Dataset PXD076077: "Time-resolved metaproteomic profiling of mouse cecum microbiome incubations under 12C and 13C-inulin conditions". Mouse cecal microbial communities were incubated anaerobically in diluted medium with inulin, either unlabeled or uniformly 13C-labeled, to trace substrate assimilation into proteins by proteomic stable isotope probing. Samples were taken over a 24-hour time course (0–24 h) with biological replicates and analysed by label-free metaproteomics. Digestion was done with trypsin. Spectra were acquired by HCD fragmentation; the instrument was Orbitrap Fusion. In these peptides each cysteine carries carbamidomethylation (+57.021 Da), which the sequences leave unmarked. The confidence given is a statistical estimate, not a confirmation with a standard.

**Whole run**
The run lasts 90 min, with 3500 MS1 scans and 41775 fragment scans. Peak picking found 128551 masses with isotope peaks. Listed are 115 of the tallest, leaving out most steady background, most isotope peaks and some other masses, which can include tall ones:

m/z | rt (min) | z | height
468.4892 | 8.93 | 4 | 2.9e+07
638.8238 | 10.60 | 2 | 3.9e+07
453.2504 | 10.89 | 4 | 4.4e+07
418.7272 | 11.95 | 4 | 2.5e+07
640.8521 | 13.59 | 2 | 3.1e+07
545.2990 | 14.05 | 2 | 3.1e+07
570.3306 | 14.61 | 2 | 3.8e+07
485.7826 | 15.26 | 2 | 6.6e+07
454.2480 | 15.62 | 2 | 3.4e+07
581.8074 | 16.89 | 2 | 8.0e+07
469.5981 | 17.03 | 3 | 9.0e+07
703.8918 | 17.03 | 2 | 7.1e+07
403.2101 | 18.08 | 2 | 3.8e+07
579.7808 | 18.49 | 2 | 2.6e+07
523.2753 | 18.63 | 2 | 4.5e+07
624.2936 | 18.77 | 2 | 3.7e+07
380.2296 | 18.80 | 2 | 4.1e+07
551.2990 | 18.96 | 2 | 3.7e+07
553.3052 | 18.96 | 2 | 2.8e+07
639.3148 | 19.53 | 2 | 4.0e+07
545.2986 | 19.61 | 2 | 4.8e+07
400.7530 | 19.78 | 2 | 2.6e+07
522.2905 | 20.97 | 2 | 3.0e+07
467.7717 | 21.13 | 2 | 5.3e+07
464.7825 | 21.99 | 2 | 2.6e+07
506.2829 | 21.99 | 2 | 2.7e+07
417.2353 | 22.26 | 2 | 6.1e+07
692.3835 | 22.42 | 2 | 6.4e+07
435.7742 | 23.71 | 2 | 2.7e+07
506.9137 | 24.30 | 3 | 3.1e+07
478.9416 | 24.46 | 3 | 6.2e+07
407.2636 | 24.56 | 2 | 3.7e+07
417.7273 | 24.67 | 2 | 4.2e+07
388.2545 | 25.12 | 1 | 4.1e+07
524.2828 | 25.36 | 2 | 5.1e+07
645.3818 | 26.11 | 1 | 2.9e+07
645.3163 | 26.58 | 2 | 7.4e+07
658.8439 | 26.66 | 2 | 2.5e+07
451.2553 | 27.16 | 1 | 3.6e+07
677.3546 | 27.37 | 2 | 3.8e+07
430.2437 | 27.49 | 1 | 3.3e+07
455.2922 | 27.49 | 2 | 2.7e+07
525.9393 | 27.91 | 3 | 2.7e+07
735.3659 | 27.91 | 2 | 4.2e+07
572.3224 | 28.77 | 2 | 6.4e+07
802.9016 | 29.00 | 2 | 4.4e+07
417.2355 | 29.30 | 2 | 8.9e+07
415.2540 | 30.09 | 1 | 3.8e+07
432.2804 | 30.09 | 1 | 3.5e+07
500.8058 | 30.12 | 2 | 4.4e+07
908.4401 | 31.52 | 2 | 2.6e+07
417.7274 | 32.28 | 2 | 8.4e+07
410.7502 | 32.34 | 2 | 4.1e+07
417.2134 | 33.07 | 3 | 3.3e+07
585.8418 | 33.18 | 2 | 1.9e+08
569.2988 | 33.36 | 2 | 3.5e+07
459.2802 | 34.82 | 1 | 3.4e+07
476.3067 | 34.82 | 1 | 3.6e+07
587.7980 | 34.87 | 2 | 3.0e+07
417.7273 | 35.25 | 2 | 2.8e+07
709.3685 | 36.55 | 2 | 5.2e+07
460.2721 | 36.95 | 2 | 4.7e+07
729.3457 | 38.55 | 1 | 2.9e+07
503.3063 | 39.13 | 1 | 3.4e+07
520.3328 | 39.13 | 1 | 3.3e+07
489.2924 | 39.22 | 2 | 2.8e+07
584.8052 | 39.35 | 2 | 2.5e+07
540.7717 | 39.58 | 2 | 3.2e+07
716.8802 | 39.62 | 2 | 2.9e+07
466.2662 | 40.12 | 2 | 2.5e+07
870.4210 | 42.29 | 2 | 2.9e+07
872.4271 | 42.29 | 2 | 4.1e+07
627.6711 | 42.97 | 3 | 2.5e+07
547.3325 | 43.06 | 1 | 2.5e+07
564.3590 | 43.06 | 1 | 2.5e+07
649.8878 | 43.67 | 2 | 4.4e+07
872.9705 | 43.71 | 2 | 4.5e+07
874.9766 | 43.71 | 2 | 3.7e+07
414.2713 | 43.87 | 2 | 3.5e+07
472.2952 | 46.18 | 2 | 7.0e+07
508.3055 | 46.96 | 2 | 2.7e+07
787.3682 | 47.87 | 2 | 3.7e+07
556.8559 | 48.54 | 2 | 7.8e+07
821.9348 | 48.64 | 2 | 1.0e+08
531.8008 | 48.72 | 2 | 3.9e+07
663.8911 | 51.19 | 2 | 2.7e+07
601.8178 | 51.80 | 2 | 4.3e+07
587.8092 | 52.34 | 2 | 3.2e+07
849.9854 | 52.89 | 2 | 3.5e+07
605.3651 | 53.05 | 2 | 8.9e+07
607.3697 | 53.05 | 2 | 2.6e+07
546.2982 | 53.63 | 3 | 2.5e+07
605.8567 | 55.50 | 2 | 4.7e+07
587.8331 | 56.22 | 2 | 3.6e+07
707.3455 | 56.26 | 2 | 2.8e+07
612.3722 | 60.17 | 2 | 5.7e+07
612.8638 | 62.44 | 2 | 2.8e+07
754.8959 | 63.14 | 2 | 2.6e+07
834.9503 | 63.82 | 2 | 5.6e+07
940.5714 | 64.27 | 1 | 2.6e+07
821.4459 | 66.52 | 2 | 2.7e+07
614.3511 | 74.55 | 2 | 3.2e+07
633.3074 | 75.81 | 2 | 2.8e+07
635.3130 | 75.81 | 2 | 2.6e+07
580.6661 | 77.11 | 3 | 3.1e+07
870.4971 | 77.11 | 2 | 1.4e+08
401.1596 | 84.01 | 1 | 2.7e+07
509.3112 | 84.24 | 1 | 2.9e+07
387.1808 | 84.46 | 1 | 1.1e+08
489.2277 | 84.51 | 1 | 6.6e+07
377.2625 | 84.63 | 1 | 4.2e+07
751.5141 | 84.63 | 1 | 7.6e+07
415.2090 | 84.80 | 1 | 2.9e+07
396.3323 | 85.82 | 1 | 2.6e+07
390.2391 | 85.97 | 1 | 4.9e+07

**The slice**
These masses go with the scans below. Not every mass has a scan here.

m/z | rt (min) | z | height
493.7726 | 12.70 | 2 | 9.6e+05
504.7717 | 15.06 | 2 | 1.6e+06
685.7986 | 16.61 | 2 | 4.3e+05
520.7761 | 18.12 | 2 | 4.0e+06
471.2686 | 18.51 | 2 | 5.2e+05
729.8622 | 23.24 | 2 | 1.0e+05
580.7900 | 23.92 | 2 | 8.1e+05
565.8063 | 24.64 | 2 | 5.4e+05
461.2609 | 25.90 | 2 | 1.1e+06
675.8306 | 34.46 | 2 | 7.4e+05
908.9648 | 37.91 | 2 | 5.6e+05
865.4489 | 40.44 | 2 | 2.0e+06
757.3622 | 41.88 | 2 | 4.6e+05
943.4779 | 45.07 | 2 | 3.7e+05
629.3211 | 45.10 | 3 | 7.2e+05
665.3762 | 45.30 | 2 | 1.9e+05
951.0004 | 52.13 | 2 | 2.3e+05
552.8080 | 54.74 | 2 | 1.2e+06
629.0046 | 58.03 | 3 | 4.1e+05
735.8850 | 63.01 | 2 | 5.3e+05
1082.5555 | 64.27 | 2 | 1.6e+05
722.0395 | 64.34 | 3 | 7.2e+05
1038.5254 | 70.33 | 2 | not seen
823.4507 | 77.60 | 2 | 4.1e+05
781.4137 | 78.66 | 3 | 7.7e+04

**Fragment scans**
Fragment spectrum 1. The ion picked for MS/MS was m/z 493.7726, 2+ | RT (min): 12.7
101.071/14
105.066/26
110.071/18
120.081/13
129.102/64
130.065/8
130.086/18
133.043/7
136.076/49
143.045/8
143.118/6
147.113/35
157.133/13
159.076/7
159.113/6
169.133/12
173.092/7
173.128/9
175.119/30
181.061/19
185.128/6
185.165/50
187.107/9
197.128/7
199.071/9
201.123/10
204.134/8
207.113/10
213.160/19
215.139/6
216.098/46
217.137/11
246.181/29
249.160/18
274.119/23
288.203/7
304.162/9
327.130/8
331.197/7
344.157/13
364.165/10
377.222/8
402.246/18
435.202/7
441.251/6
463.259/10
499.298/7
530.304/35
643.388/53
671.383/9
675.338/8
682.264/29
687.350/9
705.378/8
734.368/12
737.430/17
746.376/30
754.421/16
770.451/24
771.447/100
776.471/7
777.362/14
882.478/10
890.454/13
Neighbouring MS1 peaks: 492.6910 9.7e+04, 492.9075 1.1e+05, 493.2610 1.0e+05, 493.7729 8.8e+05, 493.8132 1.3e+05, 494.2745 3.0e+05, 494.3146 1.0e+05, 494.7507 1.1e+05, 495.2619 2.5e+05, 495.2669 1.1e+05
Match: no peptide assigned

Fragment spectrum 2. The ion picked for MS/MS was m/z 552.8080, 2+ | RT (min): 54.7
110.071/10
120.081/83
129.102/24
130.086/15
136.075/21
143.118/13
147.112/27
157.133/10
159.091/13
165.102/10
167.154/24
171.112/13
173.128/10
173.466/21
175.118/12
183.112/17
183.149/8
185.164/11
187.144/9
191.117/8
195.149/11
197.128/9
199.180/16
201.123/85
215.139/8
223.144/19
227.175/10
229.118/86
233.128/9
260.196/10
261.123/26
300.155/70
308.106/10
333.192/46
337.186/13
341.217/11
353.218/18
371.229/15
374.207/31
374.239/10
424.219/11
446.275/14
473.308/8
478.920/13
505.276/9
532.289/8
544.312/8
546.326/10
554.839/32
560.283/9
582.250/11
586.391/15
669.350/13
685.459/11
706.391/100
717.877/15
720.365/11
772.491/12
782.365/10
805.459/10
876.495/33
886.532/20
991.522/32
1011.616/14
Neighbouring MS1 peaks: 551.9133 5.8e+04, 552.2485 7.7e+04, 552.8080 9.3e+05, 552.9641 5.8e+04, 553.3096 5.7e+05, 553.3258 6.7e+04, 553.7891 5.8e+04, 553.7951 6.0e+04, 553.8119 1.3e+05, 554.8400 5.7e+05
Match: IDAVPYIWK
Match confidence: 99%
What each peak is:
m/z 129.102: y1-18
m/z 130.086: y1-17
m/z 136.075: imm Y
m/z 143.118: int. AV-28
m/z 147.112: y1
m/z 159.091: imm W
m/z 171.112: int. AV
m/z 197.128: int. VP
m/z 201.123: a2
m/z 229.118: b2
m/z 233.128: int. PY-28
m/z 261.123: int. PY
m/z 300.155: b3
m/z 333.192: y2
m/z 374.207: int. PYI
m/z 446.275: y3
m/z 560.283: int. PYIW
m/z 706.391: y5
m/z 805.459: y6
m/z 876.495: y7
m/z 991.522: y8

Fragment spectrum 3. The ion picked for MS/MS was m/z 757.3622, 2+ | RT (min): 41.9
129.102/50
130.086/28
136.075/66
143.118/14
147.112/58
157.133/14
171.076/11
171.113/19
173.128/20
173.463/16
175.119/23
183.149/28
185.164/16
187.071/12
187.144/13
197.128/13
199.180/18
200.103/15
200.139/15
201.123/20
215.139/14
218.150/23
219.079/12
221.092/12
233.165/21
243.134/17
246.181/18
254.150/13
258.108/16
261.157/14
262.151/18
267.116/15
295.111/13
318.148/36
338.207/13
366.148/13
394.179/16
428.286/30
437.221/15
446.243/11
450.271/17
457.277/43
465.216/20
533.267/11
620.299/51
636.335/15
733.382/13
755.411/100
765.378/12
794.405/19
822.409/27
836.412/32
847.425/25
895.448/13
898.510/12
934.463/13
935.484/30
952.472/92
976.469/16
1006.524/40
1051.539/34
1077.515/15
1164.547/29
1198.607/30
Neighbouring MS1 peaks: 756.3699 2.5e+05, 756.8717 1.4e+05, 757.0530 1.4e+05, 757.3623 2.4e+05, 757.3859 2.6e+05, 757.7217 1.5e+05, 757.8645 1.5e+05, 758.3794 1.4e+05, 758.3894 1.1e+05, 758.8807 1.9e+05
Match: YGTGEAVAFENIDK
Match confidence: 90%
What each peak is:
m/z 129.102: y1-18
m/z 130.086: y1-17
m/z 136.075: imm Y
m/z 147.112: y1
m/z 221.092: b2
m/z 765.378: y6
m/z 836.412: y7
m/z 935.484: y8
m/z 1006.524: y9

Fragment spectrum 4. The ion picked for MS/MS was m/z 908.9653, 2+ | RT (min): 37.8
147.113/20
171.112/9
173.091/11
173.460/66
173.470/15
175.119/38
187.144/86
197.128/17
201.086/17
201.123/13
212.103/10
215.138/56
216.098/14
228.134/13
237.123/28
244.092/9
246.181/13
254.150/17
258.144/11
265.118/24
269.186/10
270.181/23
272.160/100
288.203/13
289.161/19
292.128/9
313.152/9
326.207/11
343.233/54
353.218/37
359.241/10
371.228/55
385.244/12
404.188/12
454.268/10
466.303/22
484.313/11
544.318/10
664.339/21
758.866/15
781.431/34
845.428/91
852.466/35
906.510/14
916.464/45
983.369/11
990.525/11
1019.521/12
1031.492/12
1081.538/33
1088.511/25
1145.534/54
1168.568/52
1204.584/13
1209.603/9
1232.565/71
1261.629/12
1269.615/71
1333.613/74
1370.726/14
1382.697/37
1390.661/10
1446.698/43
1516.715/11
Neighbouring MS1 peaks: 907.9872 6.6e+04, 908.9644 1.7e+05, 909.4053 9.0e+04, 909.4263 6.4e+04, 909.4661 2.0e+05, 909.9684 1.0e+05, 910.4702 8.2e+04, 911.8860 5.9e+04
Match: TIGVLTSGGDAPGM[+15.9949]NAAIR
Match confidence: 98%
What each peak is:
m/z 171.112: int. IG
m/z 175.119: y1
m/z 187.144: a2
m/z 197.128: b2-18
m/z 215.138: b2
m/z 244.092: int. GDA
m/z 254.150: b3-18
m/z 270.181: int. IGV
m/z 272.160: b3
m/z 288.203: y2
m/z 343.233: a4
m/z 353.218: b4-18
m/z 359.241: y3
m/z 371.228: b4
m/z 466.303: b5-18
m/z 484.313: b5
m/z 544.318: y5
m/z 781.431: y8-64
m/z 845.428: y8
m/z 852.466: y9-64
m/z 916.464: y9
m/z 1031.492: y10
m/z 1081.538: y12-64
m/z 1088.511: y11
m/z 1145.534: y12
m/z 1168.568: y13-64
m/z 1209.603: b14-64
m/z 1232.565: y13
m/z 1269.615: y14-64
m/z 1333.613: y14
m/z 1382.697: y15-64
m/z 1446.698: y15

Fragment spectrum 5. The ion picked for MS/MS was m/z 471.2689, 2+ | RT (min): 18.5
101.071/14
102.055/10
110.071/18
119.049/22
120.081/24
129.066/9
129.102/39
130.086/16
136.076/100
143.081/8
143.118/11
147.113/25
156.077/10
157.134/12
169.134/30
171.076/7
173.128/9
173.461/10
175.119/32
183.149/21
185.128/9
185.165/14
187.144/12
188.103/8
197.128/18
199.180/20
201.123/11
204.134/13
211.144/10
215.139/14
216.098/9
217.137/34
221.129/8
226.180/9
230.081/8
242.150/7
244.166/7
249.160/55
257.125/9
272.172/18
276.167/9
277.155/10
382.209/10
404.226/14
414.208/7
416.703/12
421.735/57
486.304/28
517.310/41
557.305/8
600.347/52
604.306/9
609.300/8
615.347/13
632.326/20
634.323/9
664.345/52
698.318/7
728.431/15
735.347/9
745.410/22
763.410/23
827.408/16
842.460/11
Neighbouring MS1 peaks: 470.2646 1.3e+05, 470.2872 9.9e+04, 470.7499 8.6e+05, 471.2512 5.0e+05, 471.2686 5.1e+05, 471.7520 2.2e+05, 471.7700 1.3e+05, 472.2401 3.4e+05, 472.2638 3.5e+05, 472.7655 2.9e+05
Match: VPLEEVAGK
Match confidence: 99%
What each peak is:
m/z 102.055: imm E
m/z 129.102: y1-18
m/z 130.086: y1-17
m/z 147.113: y1
m/z 169.134: a2
m/z 197.128: b2
m/z 204.134: y2
m/z 421.735: y8^2+
m/z 632.326: y6
m/z 745.410: y7
m/z 842.460: y8

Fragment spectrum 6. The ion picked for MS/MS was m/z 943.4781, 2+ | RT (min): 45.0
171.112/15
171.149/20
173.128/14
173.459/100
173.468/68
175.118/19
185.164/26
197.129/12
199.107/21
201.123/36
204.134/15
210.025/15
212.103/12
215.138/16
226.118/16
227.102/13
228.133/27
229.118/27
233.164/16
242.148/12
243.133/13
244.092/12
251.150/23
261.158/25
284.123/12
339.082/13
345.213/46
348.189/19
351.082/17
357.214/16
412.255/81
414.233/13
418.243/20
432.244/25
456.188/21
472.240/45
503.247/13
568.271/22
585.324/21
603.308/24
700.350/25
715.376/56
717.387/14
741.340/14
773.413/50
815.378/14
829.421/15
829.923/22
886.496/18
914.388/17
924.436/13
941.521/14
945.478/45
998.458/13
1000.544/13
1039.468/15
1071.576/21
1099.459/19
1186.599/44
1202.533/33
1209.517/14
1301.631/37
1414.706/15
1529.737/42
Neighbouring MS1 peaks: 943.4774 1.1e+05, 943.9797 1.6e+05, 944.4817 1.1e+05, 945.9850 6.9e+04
Match: DLKDLDDANIGLNGSPTK
Match confidence: 99%
What each peak is:
m/z 201.123: a2
m/z 229.118: b2
m/z 345.213: y3
m/z 357.214: b3
m/z 414.233: y4-18
m/z 432.244: y4
m/z 472.240: b4
m/z 585.324: b5
m/z 603.308: y6
m/z 700.350: b6
m/z 773.413: y8
m/z 815.378: b7
m/z 829.421: y16^2+
m/z 829.923: y16^2+ 13C
m/z 886.496: y9
m/z 1000.544: y10
m/z 1071.576: y11
m/z 1186.599: y12
m/z 1301.631: y13
m/z 1414.706: y14
m/z 1529.737: y15

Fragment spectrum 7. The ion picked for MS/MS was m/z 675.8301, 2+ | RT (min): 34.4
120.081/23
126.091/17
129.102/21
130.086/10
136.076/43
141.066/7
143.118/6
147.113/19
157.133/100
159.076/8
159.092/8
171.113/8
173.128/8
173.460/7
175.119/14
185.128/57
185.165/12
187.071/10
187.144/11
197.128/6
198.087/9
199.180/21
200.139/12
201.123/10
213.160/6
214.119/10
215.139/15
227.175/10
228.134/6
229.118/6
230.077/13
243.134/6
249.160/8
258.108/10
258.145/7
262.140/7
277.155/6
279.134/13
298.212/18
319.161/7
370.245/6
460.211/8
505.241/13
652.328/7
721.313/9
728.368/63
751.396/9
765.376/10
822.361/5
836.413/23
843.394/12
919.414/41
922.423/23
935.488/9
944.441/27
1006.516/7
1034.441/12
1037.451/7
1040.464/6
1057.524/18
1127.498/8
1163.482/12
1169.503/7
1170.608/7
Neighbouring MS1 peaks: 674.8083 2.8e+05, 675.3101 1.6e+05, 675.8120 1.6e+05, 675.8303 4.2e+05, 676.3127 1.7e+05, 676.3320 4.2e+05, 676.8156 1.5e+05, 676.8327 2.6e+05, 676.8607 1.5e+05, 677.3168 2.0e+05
Match: NDADALVFQTEK
Match confidence: 90%
What each peak is:
m/z 120.081: imm F
m/z 129.102: y1-18
m/z 130.086: y1-17
m/z 147.113: y1
m/z 230.077: b2
m/z 258.145: y2-18
m/z 652.328: y5
m/z 751.396: y6
Further peaks fit a co-eluting peptide: ALEDPTSEWGDK, charge 2, m/z 674.31; its peaks: b2 185.128, y2 262.140, y3 319.161, y4 505.241, y6 721.313, y7 822.361, y8 919.414, y9 1034.441, y10 1163.482

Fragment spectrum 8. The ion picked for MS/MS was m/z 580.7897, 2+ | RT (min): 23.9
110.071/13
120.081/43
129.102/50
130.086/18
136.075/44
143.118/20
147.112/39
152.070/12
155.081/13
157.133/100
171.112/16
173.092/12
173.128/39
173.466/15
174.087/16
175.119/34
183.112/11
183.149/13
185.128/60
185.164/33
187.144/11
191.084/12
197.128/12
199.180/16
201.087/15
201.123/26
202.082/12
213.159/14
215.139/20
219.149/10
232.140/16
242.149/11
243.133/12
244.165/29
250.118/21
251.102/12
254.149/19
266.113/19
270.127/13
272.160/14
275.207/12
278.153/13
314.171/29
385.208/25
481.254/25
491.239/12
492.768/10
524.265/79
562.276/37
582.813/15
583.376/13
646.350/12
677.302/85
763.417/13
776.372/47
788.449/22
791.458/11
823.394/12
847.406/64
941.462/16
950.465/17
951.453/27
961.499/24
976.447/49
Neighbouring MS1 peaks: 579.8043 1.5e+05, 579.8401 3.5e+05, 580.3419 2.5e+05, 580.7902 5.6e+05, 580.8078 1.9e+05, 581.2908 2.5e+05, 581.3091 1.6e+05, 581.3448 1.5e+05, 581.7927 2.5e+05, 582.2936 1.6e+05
Match: ALEAVDACVGR
Match confidence: 99%
What each peak is:
m/z 157.133: a2
m/z 175.119: y1
m/z 185.128: b2
m/z 232.140: y2
m/z 314.171: b3
m/z 385.208: b4
m/z 491.239: y4
m/z 562.276: y5
m/z 677.302: y6
m/z 776.372: y7
m/z 847.406: y8
m/z 976.447: y9

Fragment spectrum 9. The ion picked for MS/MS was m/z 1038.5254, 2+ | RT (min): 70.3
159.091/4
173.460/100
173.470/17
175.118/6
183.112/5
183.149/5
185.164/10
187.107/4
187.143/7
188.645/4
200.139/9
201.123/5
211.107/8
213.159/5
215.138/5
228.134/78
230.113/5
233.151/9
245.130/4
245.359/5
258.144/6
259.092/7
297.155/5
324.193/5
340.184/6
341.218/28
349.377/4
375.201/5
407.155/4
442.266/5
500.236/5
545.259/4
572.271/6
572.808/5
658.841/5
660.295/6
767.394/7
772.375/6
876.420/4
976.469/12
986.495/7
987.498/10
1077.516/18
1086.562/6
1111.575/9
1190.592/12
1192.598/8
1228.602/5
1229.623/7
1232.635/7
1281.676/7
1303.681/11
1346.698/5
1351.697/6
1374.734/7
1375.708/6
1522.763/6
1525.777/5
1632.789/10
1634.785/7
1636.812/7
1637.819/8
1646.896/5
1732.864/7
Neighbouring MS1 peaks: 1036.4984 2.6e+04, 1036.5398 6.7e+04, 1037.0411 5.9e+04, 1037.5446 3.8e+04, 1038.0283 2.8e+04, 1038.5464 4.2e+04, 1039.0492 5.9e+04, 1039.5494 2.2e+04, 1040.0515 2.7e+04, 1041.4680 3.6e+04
Match: ISEEELALLTGTDSIAEGAR at M+1
Match confidence: 90%
What each peak is:
m/z 175.118: y1
m/z 183.112: b2-18
m/z 201.123: b2
m/z 772.375: b7
m/z 976.469: y10
m/z 1077.516: y11
m/z 1190.592: y12
m/z 1303.681: y13
m/z 1374.734: y14

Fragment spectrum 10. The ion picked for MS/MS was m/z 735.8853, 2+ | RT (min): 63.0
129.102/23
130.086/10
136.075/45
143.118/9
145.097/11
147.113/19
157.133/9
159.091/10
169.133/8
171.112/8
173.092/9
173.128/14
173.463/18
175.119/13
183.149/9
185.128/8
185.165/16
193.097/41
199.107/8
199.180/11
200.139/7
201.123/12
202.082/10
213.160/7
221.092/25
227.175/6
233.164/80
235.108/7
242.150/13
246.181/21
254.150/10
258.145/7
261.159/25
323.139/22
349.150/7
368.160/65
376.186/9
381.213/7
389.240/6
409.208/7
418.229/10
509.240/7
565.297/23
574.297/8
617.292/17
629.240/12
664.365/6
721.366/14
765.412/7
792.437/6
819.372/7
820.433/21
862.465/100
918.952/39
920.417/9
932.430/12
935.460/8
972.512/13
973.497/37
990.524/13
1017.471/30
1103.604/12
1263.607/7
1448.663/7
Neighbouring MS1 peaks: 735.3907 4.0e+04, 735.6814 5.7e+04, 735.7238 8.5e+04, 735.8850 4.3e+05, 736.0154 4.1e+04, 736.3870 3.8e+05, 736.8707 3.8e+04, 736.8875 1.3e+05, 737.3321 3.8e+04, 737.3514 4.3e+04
Match: GYFIQPTVFGDVK
Match confidence: 99%
What each peak is:
m/z 129.102: y1-18
m/z 130.086: y1-17
m/z 136.075: imm Y
m/z 147.113: y1
m/z 171.112: int. PT-28
m/z 173.128: int. TV-28
m/z 193.097: a2
m/z 199.107: int. PT
m/z 201.123: int. TV
m/z 221.092: b2
m/z 233.164: int. FI-28
m/z 242.150: int. IQ
m/z 246.181: y2
m/z 261.159: int. FI
m/z 368.160: b3
m/z 418.229: y4
m/z 565.297: y5
m/z 617.292: int. PTVFGD
m/z 664.365: y6
m/z 765.412: y7
m/z 862.465: y8
m/z 972.512: y9-18
m/z 973.497: y9-17
m/z 990.524: y9
m/z 1103.604: y10

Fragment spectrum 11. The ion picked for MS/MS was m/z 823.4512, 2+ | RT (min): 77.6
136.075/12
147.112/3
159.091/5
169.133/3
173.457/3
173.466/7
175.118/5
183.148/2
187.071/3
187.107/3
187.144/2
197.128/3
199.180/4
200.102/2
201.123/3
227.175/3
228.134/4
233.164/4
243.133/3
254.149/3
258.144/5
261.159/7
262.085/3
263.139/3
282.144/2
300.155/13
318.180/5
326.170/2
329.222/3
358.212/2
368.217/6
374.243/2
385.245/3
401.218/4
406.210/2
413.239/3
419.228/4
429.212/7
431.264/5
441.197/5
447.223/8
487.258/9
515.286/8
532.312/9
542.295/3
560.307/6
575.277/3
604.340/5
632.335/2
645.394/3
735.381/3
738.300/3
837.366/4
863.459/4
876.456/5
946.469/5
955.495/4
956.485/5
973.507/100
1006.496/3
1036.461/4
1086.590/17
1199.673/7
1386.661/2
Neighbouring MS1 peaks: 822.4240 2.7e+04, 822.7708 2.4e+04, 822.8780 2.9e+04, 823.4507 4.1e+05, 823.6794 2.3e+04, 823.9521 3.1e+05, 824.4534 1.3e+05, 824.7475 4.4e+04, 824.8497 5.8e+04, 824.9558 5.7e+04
Match: EGLFLLPPFGAEISR
Match confidence: 99%
What each peak is:
m/z 175.118: y1
m/z 187.071: b2
m/z 199.180: int. LL-28
m/z 201.123: int. IS
m/z 227.175: int. LL
m/z 233.164: int. LF-28
m/z 243.133: int. EI
m/z 261.159: int. LF
m/z 282.144: b3-18
m/z 300.155: b3
m/z 318.180: int. GLF
m/z 374.243: int. LFL
m/z 419.228: a4
m/z 429.212: b4-18
m/z 431.264: int. GLFL
m/z 447.223: b4
m/z 487.258: y9^2+
m/z 532.312: a5
m/z 542.295: b5-18
m/z 560.307: b5
m/z 632.335: y6
m/z 876.456: y8
m/z 955.495: y9-18
m/z 956.485: y9-17
m/z 973.507: y9
m/z 1086.590: y10
m/z 1199.673: y11

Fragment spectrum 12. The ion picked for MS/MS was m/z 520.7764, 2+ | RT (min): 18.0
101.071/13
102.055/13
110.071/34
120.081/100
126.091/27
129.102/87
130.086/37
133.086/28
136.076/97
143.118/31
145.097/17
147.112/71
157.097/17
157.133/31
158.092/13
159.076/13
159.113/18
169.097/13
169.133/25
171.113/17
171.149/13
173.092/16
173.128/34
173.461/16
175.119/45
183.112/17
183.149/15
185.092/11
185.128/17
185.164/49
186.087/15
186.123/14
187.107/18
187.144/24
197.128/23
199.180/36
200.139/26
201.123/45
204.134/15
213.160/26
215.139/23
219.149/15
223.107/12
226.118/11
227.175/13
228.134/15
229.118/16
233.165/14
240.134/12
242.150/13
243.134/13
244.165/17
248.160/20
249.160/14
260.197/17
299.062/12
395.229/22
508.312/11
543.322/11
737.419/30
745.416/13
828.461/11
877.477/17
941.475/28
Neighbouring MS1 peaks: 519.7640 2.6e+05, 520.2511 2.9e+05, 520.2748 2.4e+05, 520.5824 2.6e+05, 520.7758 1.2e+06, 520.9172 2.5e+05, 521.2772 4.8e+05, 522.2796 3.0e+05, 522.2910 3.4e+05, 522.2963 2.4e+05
Match: VGM[+15.9949]TQIFTK
Match confidence: 99%
What each peak is:
m/z 101.071: imm Q
m/z 120.081: imm F
m/z 129.102: a2
m/z 130.086: y1-17
m/z 147.112: y1
m/z 157.097: b2
m/z 240.134: b3-64
m/z 248.160: y2
m/z 395.229: y3
m/z 508.312: y4
m/z 737.419: y6
m/z 877.477: y8-64
m/z 941.475: y8

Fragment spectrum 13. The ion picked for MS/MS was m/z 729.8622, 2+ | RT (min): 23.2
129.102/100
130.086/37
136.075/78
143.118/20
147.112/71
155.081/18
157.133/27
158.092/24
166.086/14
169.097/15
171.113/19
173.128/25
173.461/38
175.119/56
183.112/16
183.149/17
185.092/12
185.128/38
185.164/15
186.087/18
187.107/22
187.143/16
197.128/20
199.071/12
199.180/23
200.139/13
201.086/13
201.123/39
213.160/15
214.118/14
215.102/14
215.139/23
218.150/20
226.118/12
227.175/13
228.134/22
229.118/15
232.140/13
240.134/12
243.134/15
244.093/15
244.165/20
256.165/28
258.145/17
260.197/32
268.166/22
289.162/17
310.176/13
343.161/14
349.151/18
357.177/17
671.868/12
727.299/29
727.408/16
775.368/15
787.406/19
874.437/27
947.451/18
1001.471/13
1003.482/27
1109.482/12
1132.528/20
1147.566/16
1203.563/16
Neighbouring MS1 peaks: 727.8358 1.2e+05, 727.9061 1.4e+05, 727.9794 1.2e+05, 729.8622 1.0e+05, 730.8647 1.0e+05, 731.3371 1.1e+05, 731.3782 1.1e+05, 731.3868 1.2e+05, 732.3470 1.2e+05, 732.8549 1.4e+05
Match: IAAAEESGDNLVGGR
Match confidence: 99%
What each peak is:
m/z 157.133: a2
m/z 158.092: y1-17
m/z 175.119: y1
m/z 185.128: b2
m/z 214.118: int. AAA
m/z 232.140: y2
m/z 256.165: b3
m/z 289.162: y3
m/z 343.161: int. DNL
m/z 787.406: y8
m/z 874.437: y9
m/z 1003.482: y10
m/z 1132.528: y11
m/z 1203.563: y12

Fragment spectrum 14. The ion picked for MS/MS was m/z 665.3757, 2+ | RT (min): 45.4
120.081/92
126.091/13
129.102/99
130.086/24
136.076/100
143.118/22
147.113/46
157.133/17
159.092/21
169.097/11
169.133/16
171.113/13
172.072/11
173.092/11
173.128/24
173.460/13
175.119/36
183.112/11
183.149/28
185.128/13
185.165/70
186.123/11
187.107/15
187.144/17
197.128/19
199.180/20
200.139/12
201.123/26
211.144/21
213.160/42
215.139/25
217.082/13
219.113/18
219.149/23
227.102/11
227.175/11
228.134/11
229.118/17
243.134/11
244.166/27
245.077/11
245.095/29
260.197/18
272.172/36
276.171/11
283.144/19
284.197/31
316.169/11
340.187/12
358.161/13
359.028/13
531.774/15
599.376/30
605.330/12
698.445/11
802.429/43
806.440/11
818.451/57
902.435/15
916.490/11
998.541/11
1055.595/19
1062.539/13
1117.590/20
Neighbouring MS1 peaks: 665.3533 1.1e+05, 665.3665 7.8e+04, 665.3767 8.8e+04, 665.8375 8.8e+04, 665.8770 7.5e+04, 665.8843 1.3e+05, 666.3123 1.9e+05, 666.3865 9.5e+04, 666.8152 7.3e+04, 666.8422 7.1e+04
Match: VIAMLPTNTEIK
Match confidence: 90%
What each peak is:
m/z 129.102: y1-18
m/z 130.086: y1-17
m/z 147.113: y1
m/z 185.165: a2
m/z 213.160: b2
m/z 260.197: y2
m/z 284.197: b3
m/z 802.429: y7
m/z 1117.590: y10

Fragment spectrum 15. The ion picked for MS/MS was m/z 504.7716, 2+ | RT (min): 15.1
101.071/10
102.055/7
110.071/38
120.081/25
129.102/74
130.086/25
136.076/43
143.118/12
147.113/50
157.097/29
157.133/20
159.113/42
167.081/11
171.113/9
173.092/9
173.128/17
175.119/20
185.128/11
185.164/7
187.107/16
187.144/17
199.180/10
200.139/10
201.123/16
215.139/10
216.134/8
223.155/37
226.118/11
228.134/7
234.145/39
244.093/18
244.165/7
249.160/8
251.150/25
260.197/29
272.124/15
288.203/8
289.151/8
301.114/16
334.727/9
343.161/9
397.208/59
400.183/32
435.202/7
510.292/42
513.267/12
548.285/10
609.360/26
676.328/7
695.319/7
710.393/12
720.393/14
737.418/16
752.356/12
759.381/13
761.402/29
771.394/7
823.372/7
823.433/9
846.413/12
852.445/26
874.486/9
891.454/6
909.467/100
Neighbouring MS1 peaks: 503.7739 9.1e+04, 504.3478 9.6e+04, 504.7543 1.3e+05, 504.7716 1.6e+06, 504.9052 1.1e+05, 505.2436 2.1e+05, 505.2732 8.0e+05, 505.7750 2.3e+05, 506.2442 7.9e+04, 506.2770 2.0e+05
Match: VGDINSYLK
Match confidence: 45%
Close rivals: VGDINSYIK [45%]
What each peak is (first sequence):
m/z 129.102: a2
m/z 130.086: y1-17
m/z 136.076: imm Y
m/z 147.113: y1
m/z 157.097: b2
m/z 260.197: y2
m/z 272.124: b3
m/z 343.161: int. DIN
m/z 400.183: int. GDIN
m/z 510.292: y4
m/z 720.393: y6-17
m/z 737.418: y6
m/z 852.445: y7
m/z 891.454: y8-18
m/z 909.467: y8

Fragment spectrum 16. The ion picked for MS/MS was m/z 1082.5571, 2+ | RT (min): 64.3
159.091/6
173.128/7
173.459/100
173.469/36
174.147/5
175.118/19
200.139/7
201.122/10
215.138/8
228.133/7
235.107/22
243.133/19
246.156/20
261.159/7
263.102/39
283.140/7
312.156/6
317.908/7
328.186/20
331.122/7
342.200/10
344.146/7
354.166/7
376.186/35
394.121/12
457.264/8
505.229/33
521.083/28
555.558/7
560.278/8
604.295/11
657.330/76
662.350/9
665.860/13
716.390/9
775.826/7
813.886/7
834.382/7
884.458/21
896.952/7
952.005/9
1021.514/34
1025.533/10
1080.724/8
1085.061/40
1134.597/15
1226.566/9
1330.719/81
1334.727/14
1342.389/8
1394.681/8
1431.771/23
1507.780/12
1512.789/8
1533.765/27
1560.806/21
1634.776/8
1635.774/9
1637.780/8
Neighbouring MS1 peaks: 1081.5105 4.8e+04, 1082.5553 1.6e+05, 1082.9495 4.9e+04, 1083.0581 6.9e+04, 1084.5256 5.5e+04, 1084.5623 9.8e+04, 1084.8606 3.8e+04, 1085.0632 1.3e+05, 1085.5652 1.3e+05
Match: DFLEVETPVLHNIPGGAEAR
Match confidence: 99%
What each peak is:
m/z 175.118: y1
m/z 200.139: int. NI-28
m/z 215.138: int. LE-28
m/z 228.133: int. NI
m/z 235.107: a2
m/z 243.133: int. LE
m/z 246.156: y2
m/z 261.159: int. FL
m/z 263.102: b2
m/z 283.140: int. PGGA
m/z 342.200: int. LEV
m/z 376.186: b3
m/z 505.229: b4
m/z 560.278: y6
m/z 604.295: b5
m/z 657.330: y7
m/z 665.860: y13^2+
m/z 716.390: y14^2+
m/z 834.382: b7
m/z 884.458: y9
m/z 1021.514: y10
m/z 1134.597: y11
m/z 1330.719: y13
m/z 1394.681: b12
m/z 1431.771: y14
m/z 1507.780: b13
m/z 1560.806: y15

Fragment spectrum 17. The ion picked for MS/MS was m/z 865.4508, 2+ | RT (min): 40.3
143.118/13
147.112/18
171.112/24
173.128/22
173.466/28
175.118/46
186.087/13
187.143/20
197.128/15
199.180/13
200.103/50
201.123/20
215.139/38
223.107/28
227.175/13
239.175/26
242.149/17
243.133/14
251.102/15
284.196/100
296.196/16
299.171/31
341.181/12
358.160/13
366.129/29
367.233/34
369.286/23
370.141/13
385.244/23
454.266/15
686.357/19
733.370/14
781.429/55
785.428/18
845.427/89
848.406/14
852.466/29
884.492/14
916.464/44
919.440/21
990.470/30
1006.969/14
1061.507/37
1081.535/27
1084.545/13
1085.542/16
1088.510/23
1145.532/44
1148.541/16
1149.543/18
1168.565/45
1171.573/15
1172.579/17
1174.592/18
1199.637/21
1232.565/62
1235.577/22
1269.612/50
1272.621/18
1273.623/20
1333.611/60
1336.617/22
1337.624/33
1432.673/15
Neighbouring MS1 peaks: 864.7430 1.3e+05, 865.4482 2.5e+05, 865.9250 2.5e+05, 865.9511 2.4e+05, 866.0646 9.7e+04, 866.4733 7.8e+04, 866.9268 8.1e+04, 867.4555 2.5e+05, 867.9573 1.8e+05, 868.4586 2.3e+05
Match: IGILTSGGDAPGM[+15.9949]NAAIR
Match confidence: 70%
Close rivals: IGILTSGGDAP[+15.9949]GMNAAIR [25%]
What each peak is (first sequence):
m/z 143.118: a2
m/z 171.112: b2
m/z 175.118: y1
m/z 284.196: b3
m/z 385.244: int. GILT
m/z 781.429: y8-64
m/z 845.427: y8
m/z 852.466: y9-64
m/z 916.464: y9
m/z 1081.535: y12-64
m/z 1088.510: y11
m/z 1145.532: y12
m/z 1168.565: b13-18
m/z 1232.565: y13
m/z 1269.612: y14-64
m/z 1333.611: y14

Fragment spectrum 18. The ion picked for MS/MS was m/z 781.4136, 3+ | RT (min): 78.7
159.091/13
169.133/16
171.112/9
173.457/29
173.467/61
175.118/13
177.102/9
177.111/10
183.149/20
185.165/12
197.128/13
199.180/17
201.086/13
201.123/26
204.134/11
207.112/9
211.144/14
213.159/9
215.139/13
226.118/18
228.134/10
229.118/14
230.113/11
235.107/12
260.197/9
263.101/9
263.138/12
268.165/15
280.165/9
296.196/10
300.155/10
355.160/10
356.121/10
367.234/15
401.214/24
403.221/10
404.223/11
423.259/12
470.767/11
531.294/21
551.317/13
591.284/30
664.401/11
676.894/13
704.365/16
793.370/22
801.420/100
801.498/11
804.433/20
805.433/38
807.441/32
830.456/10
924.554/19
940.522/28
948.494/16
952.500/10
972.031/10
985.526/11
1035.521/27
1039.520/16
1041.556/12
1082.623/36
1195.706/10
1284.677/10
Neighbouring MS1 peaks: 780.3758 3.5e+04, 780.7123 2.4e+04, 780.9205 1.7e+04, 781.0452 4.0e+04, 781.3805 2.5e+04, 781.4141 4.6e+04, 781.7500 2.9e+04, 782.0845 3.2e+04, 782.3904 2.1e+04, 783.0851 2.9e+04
Match: VGDKEYTPQEISAFILQYIK
Match confidence: 90%
What each peak is:
m/z 260.197: y2
m/z 423.259: y3
m/z 551.317: y4
m/z 664.401: y5
m/z 793.370: b7
m/z 924.554: y7
m/z 1082.623: y9
m/z 1195.706: y10

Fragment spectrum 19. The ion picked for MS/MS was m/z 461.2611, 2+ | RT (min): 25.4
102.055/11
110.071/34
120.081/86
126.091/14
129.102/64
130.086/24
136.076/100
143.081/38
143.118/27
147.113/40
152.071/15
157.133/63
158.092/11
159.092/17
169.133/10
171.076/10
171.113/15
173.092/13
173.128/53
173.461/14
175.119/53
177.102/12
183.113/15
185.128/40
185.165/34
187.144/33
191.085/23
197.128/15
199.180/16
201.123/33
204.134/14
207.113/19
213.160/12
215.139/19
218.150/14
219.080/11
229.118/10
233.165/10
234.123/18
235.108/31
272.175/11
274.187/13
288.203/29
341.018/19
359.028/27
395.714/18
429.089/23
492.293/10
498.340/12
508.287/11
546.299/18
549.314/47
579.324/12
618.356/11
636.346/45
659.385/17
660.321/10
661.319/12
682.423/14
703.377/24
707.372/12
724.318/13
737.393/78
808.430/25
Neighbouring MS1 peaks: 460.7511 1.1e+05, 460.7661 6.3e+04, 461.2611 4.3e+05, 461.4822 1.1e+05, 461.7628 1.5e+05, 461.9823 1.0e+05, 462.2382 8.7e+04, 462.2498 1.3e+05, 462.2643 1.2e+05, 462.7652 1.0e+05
Match: LATSGGFLR
Match confidence: 98%
What each peak is:
m/z 120.081: imm F
m/z 157.133: a2
m/z 158.092: y1-17
m/z 175.119: y1
m/z 185.128: b2
m/z 288.203: y2
m/z 395.714: y8-18^2+
m/z 492.293: y4
m/z 549.314: y5
m/z 636.346: y6
m/z 737.393: y7
m/z 808.430: y8

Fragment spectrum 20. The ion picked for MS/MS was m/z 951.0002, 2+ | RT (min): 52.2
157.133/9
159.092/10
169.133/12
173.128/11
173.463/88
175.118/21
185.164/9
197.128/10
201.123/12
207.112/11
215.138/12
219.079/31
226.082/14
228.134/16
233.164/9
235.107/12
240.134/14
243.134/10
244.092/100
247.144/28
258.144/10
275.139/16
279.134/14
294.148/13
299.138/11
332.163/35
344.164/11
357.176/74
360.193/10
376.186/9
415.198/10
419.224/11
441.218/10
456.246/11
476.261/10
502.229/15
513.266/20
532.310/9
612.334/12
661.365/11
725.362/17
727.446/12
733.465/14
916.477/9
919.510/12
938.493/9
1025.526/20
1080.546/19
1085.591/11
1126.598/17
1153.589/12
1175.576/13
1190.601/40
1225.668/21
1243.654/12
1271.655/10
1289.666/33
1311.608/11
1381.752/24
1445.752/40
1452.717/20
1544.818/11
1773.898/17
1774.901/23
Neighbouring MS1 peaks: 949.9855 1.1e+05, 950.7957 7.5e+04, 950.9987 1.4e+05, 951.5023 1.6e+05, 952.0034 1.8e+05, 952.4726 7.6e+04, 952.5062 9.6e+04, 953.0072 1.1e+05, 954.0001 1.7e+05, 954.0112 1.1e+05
Match: no confident match

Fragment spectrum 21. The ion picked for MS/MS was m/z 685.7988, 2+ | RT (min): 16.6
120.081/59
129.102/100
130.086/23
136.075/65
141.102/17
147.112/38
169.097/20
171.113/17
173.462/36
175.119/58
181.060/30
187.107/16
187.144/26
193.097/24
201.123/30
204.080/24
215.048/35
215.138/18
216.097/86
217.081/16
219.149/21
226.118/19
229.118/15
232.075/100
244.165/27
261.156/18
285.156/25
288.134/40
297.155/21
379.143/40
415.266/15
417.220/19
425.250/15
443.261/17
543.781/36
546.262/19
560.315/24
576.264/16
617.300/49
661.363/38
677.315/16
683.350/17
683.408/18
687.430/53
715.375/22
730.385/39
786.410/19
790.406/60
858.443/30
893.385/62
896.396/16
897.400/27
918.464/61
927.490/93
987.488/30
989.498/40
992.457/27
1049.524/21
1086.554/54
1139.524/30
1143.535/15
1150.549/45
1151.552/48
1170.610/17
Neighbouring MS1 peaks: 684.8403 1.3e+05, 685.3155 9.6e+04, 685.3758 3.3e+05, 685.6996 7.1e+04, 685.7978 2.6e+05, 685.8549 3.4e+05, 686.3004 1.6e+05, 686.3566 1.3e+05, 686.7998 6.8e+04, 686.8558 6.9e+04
Match: ACFVSETADENK
Match confidence: 99%
What each peak is:
m/z 120.081: imm F
m/z 129.102: y1-18
m/z 130.086: y1-17
m/z 147.112: y1
m/z 204.080: a2
m/z 232.075: b2
m/z 261.156: y2
m/z 379.143: b3
m/z 576.264: y5
m/z 677.315: y6
m/z 893.385: y8
m/z 992.457: y9
m/z 1139.524: y10

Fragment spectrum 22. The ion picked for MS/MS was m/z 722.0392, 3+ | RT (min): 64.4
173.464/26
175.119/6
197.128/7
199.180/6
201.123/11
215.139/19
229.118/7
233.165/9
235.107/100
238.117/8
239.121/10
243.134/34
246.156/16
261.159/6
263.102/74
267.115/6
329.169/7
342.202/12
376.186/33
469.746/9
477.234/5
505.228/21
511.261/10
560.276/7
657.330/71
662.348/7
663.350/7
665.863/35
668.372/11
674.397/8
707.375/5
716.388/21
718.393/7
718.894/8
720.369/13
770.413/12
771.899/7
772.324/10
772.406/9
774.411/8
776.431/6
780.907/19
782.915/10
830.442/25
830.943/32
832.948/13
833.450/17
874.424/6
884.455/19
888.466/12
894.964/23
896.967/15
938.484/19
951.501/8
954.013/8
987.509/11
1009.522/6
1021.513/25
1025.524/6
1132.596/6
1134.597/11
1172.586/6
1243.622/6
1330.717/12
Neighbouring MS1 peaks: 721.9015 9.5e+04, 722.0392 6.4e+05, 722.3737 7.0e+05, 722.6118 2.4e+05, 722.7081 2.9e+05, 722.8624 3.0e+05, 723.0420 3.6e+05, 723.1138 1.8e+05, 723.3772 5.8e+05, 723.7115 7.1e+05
The same neutral mass as scan 16, at another charge and at about the same time. Recurring here: scan 16's y6, y7, y9, y10, y11, y13, y13^2+ and y14^2+.
Match: DFLEVETPVLHNIPGGAEAR
Match confidence: 99%
What each peak is:
m/z 175.119: y1
m/z 197.128: int. PV
m/z 201.123: int. EV-28
m/z 215.139: int. LE-28
m/z 229.118: int. EV
m/z 233.165: int. FL-28
m/z 235.107: a2
m/z 243.134: int. LE
m/z 246.156: y2
m/z 261.159: int. FL
m/z 263.102: b2
m/z 329.169: y7^2+
m/z 342.202: int. LEV
m/z 376.186: b3
m/z 477.234: a4
m/z 505.228: b4
m/z 511.261: y10^2+
m/z 560.276: y6
m/z 657.330: y7
m/z 665.863: y13^2+
m/z 674.397: int. PVLHNI
m/z 707.375: y14-18^2+
m/z 716.388: y14^2+
m/z 770.413: y8
m/z 771.899: y15-18^2+
m/z 772.406: y15-18^2+ 13C
m/z 780.907: y15^2+
m/z 830.442: y16^2+
m/z 830.943: y16^2+ 13C
m/z 884.455: y9
m/z 894.964: y17^2+
m/z 951.501: y18^2+
m/z 1021.513: y10
m/z 1134.597: y11
m/z 1330.717: y13

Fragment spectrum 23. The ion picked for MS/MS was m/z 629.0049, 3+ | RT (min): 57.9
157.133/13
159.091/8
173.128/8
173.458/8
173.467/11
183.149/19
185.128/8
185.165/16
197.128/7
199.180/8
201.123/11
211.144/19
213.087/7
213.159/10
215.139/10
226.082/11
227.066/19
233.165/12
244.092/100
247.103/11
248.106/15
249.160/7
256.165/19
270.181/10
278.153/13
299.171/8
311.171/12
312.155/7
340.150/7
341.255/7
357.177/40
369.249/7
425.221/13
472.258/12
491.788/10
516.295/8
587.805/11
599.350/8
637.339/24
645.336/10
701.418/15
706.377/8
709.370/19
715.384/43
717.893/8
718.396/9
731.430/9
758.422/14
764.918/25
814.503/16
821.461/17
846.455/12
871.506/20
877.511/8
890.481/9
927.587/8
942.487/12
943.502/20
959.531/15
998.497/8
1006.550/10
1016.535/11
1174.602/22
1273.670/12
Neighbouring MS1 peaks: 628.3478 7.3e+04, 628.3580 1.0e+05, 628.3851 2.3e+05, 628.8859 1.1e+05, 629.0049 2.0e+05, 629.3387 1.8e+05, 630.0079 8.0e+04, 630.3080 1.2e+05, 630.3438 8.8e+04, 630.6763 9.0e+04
Match: no peptide assigned

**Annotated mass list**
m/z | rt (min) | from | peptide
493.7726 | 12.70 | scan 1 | not assigned
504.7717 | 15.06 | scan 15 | VGDINSYLK (I or L uncertain)
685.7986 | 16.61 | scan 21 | ACFVSETADENK
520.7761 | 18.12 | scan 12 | VGM[+15.9949]TQIFTK
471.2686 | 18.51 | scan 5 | VPLEEVAGK
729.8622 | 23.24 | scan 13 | IAAAEESGDNLVGGR
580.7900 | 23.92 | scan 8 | ALEAVDACVGR
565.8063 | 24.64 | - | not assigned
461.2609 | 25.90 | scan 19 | LATSGGFLR
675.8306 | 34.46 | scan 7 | NDADALVFQTEK
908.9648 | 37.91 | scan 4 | TIGVLTSGGDAPGM[+15.9949]NAAIR
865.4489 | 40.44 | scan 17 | IGILTSGGDAPGM[+15.9949]NAAIR (site uncertain)
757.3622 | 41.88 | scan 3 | YGTGEAVAFENIDK
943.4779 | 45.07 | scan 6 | DLKDLDDANIGLNGSPTK
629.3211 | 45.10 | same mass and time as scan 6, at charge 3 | DLKDLDDANIGLNGSPTK
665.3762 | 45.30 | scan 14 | VIAMLPTNTEIK
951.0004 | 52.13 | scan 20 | not assigned
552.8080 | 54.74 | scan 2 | IDAVPYIWK
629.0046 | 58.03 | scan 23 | not assigned
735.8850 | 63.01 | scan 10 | GYFIQPTVFGDVK
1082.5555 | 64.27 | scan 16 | DFLEVETPVLHNIPGGAEAR
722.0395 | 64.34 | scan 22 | DFLEVETPVLHNIPGGAEAR
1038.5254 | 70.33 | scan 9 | ISEEELALLTGTDSIAEGAR at M+1
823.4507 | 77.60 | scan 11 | EGLFLLPPFGAEISR
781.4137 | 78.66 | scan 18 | VGDKEYTPQEISAFILQYIK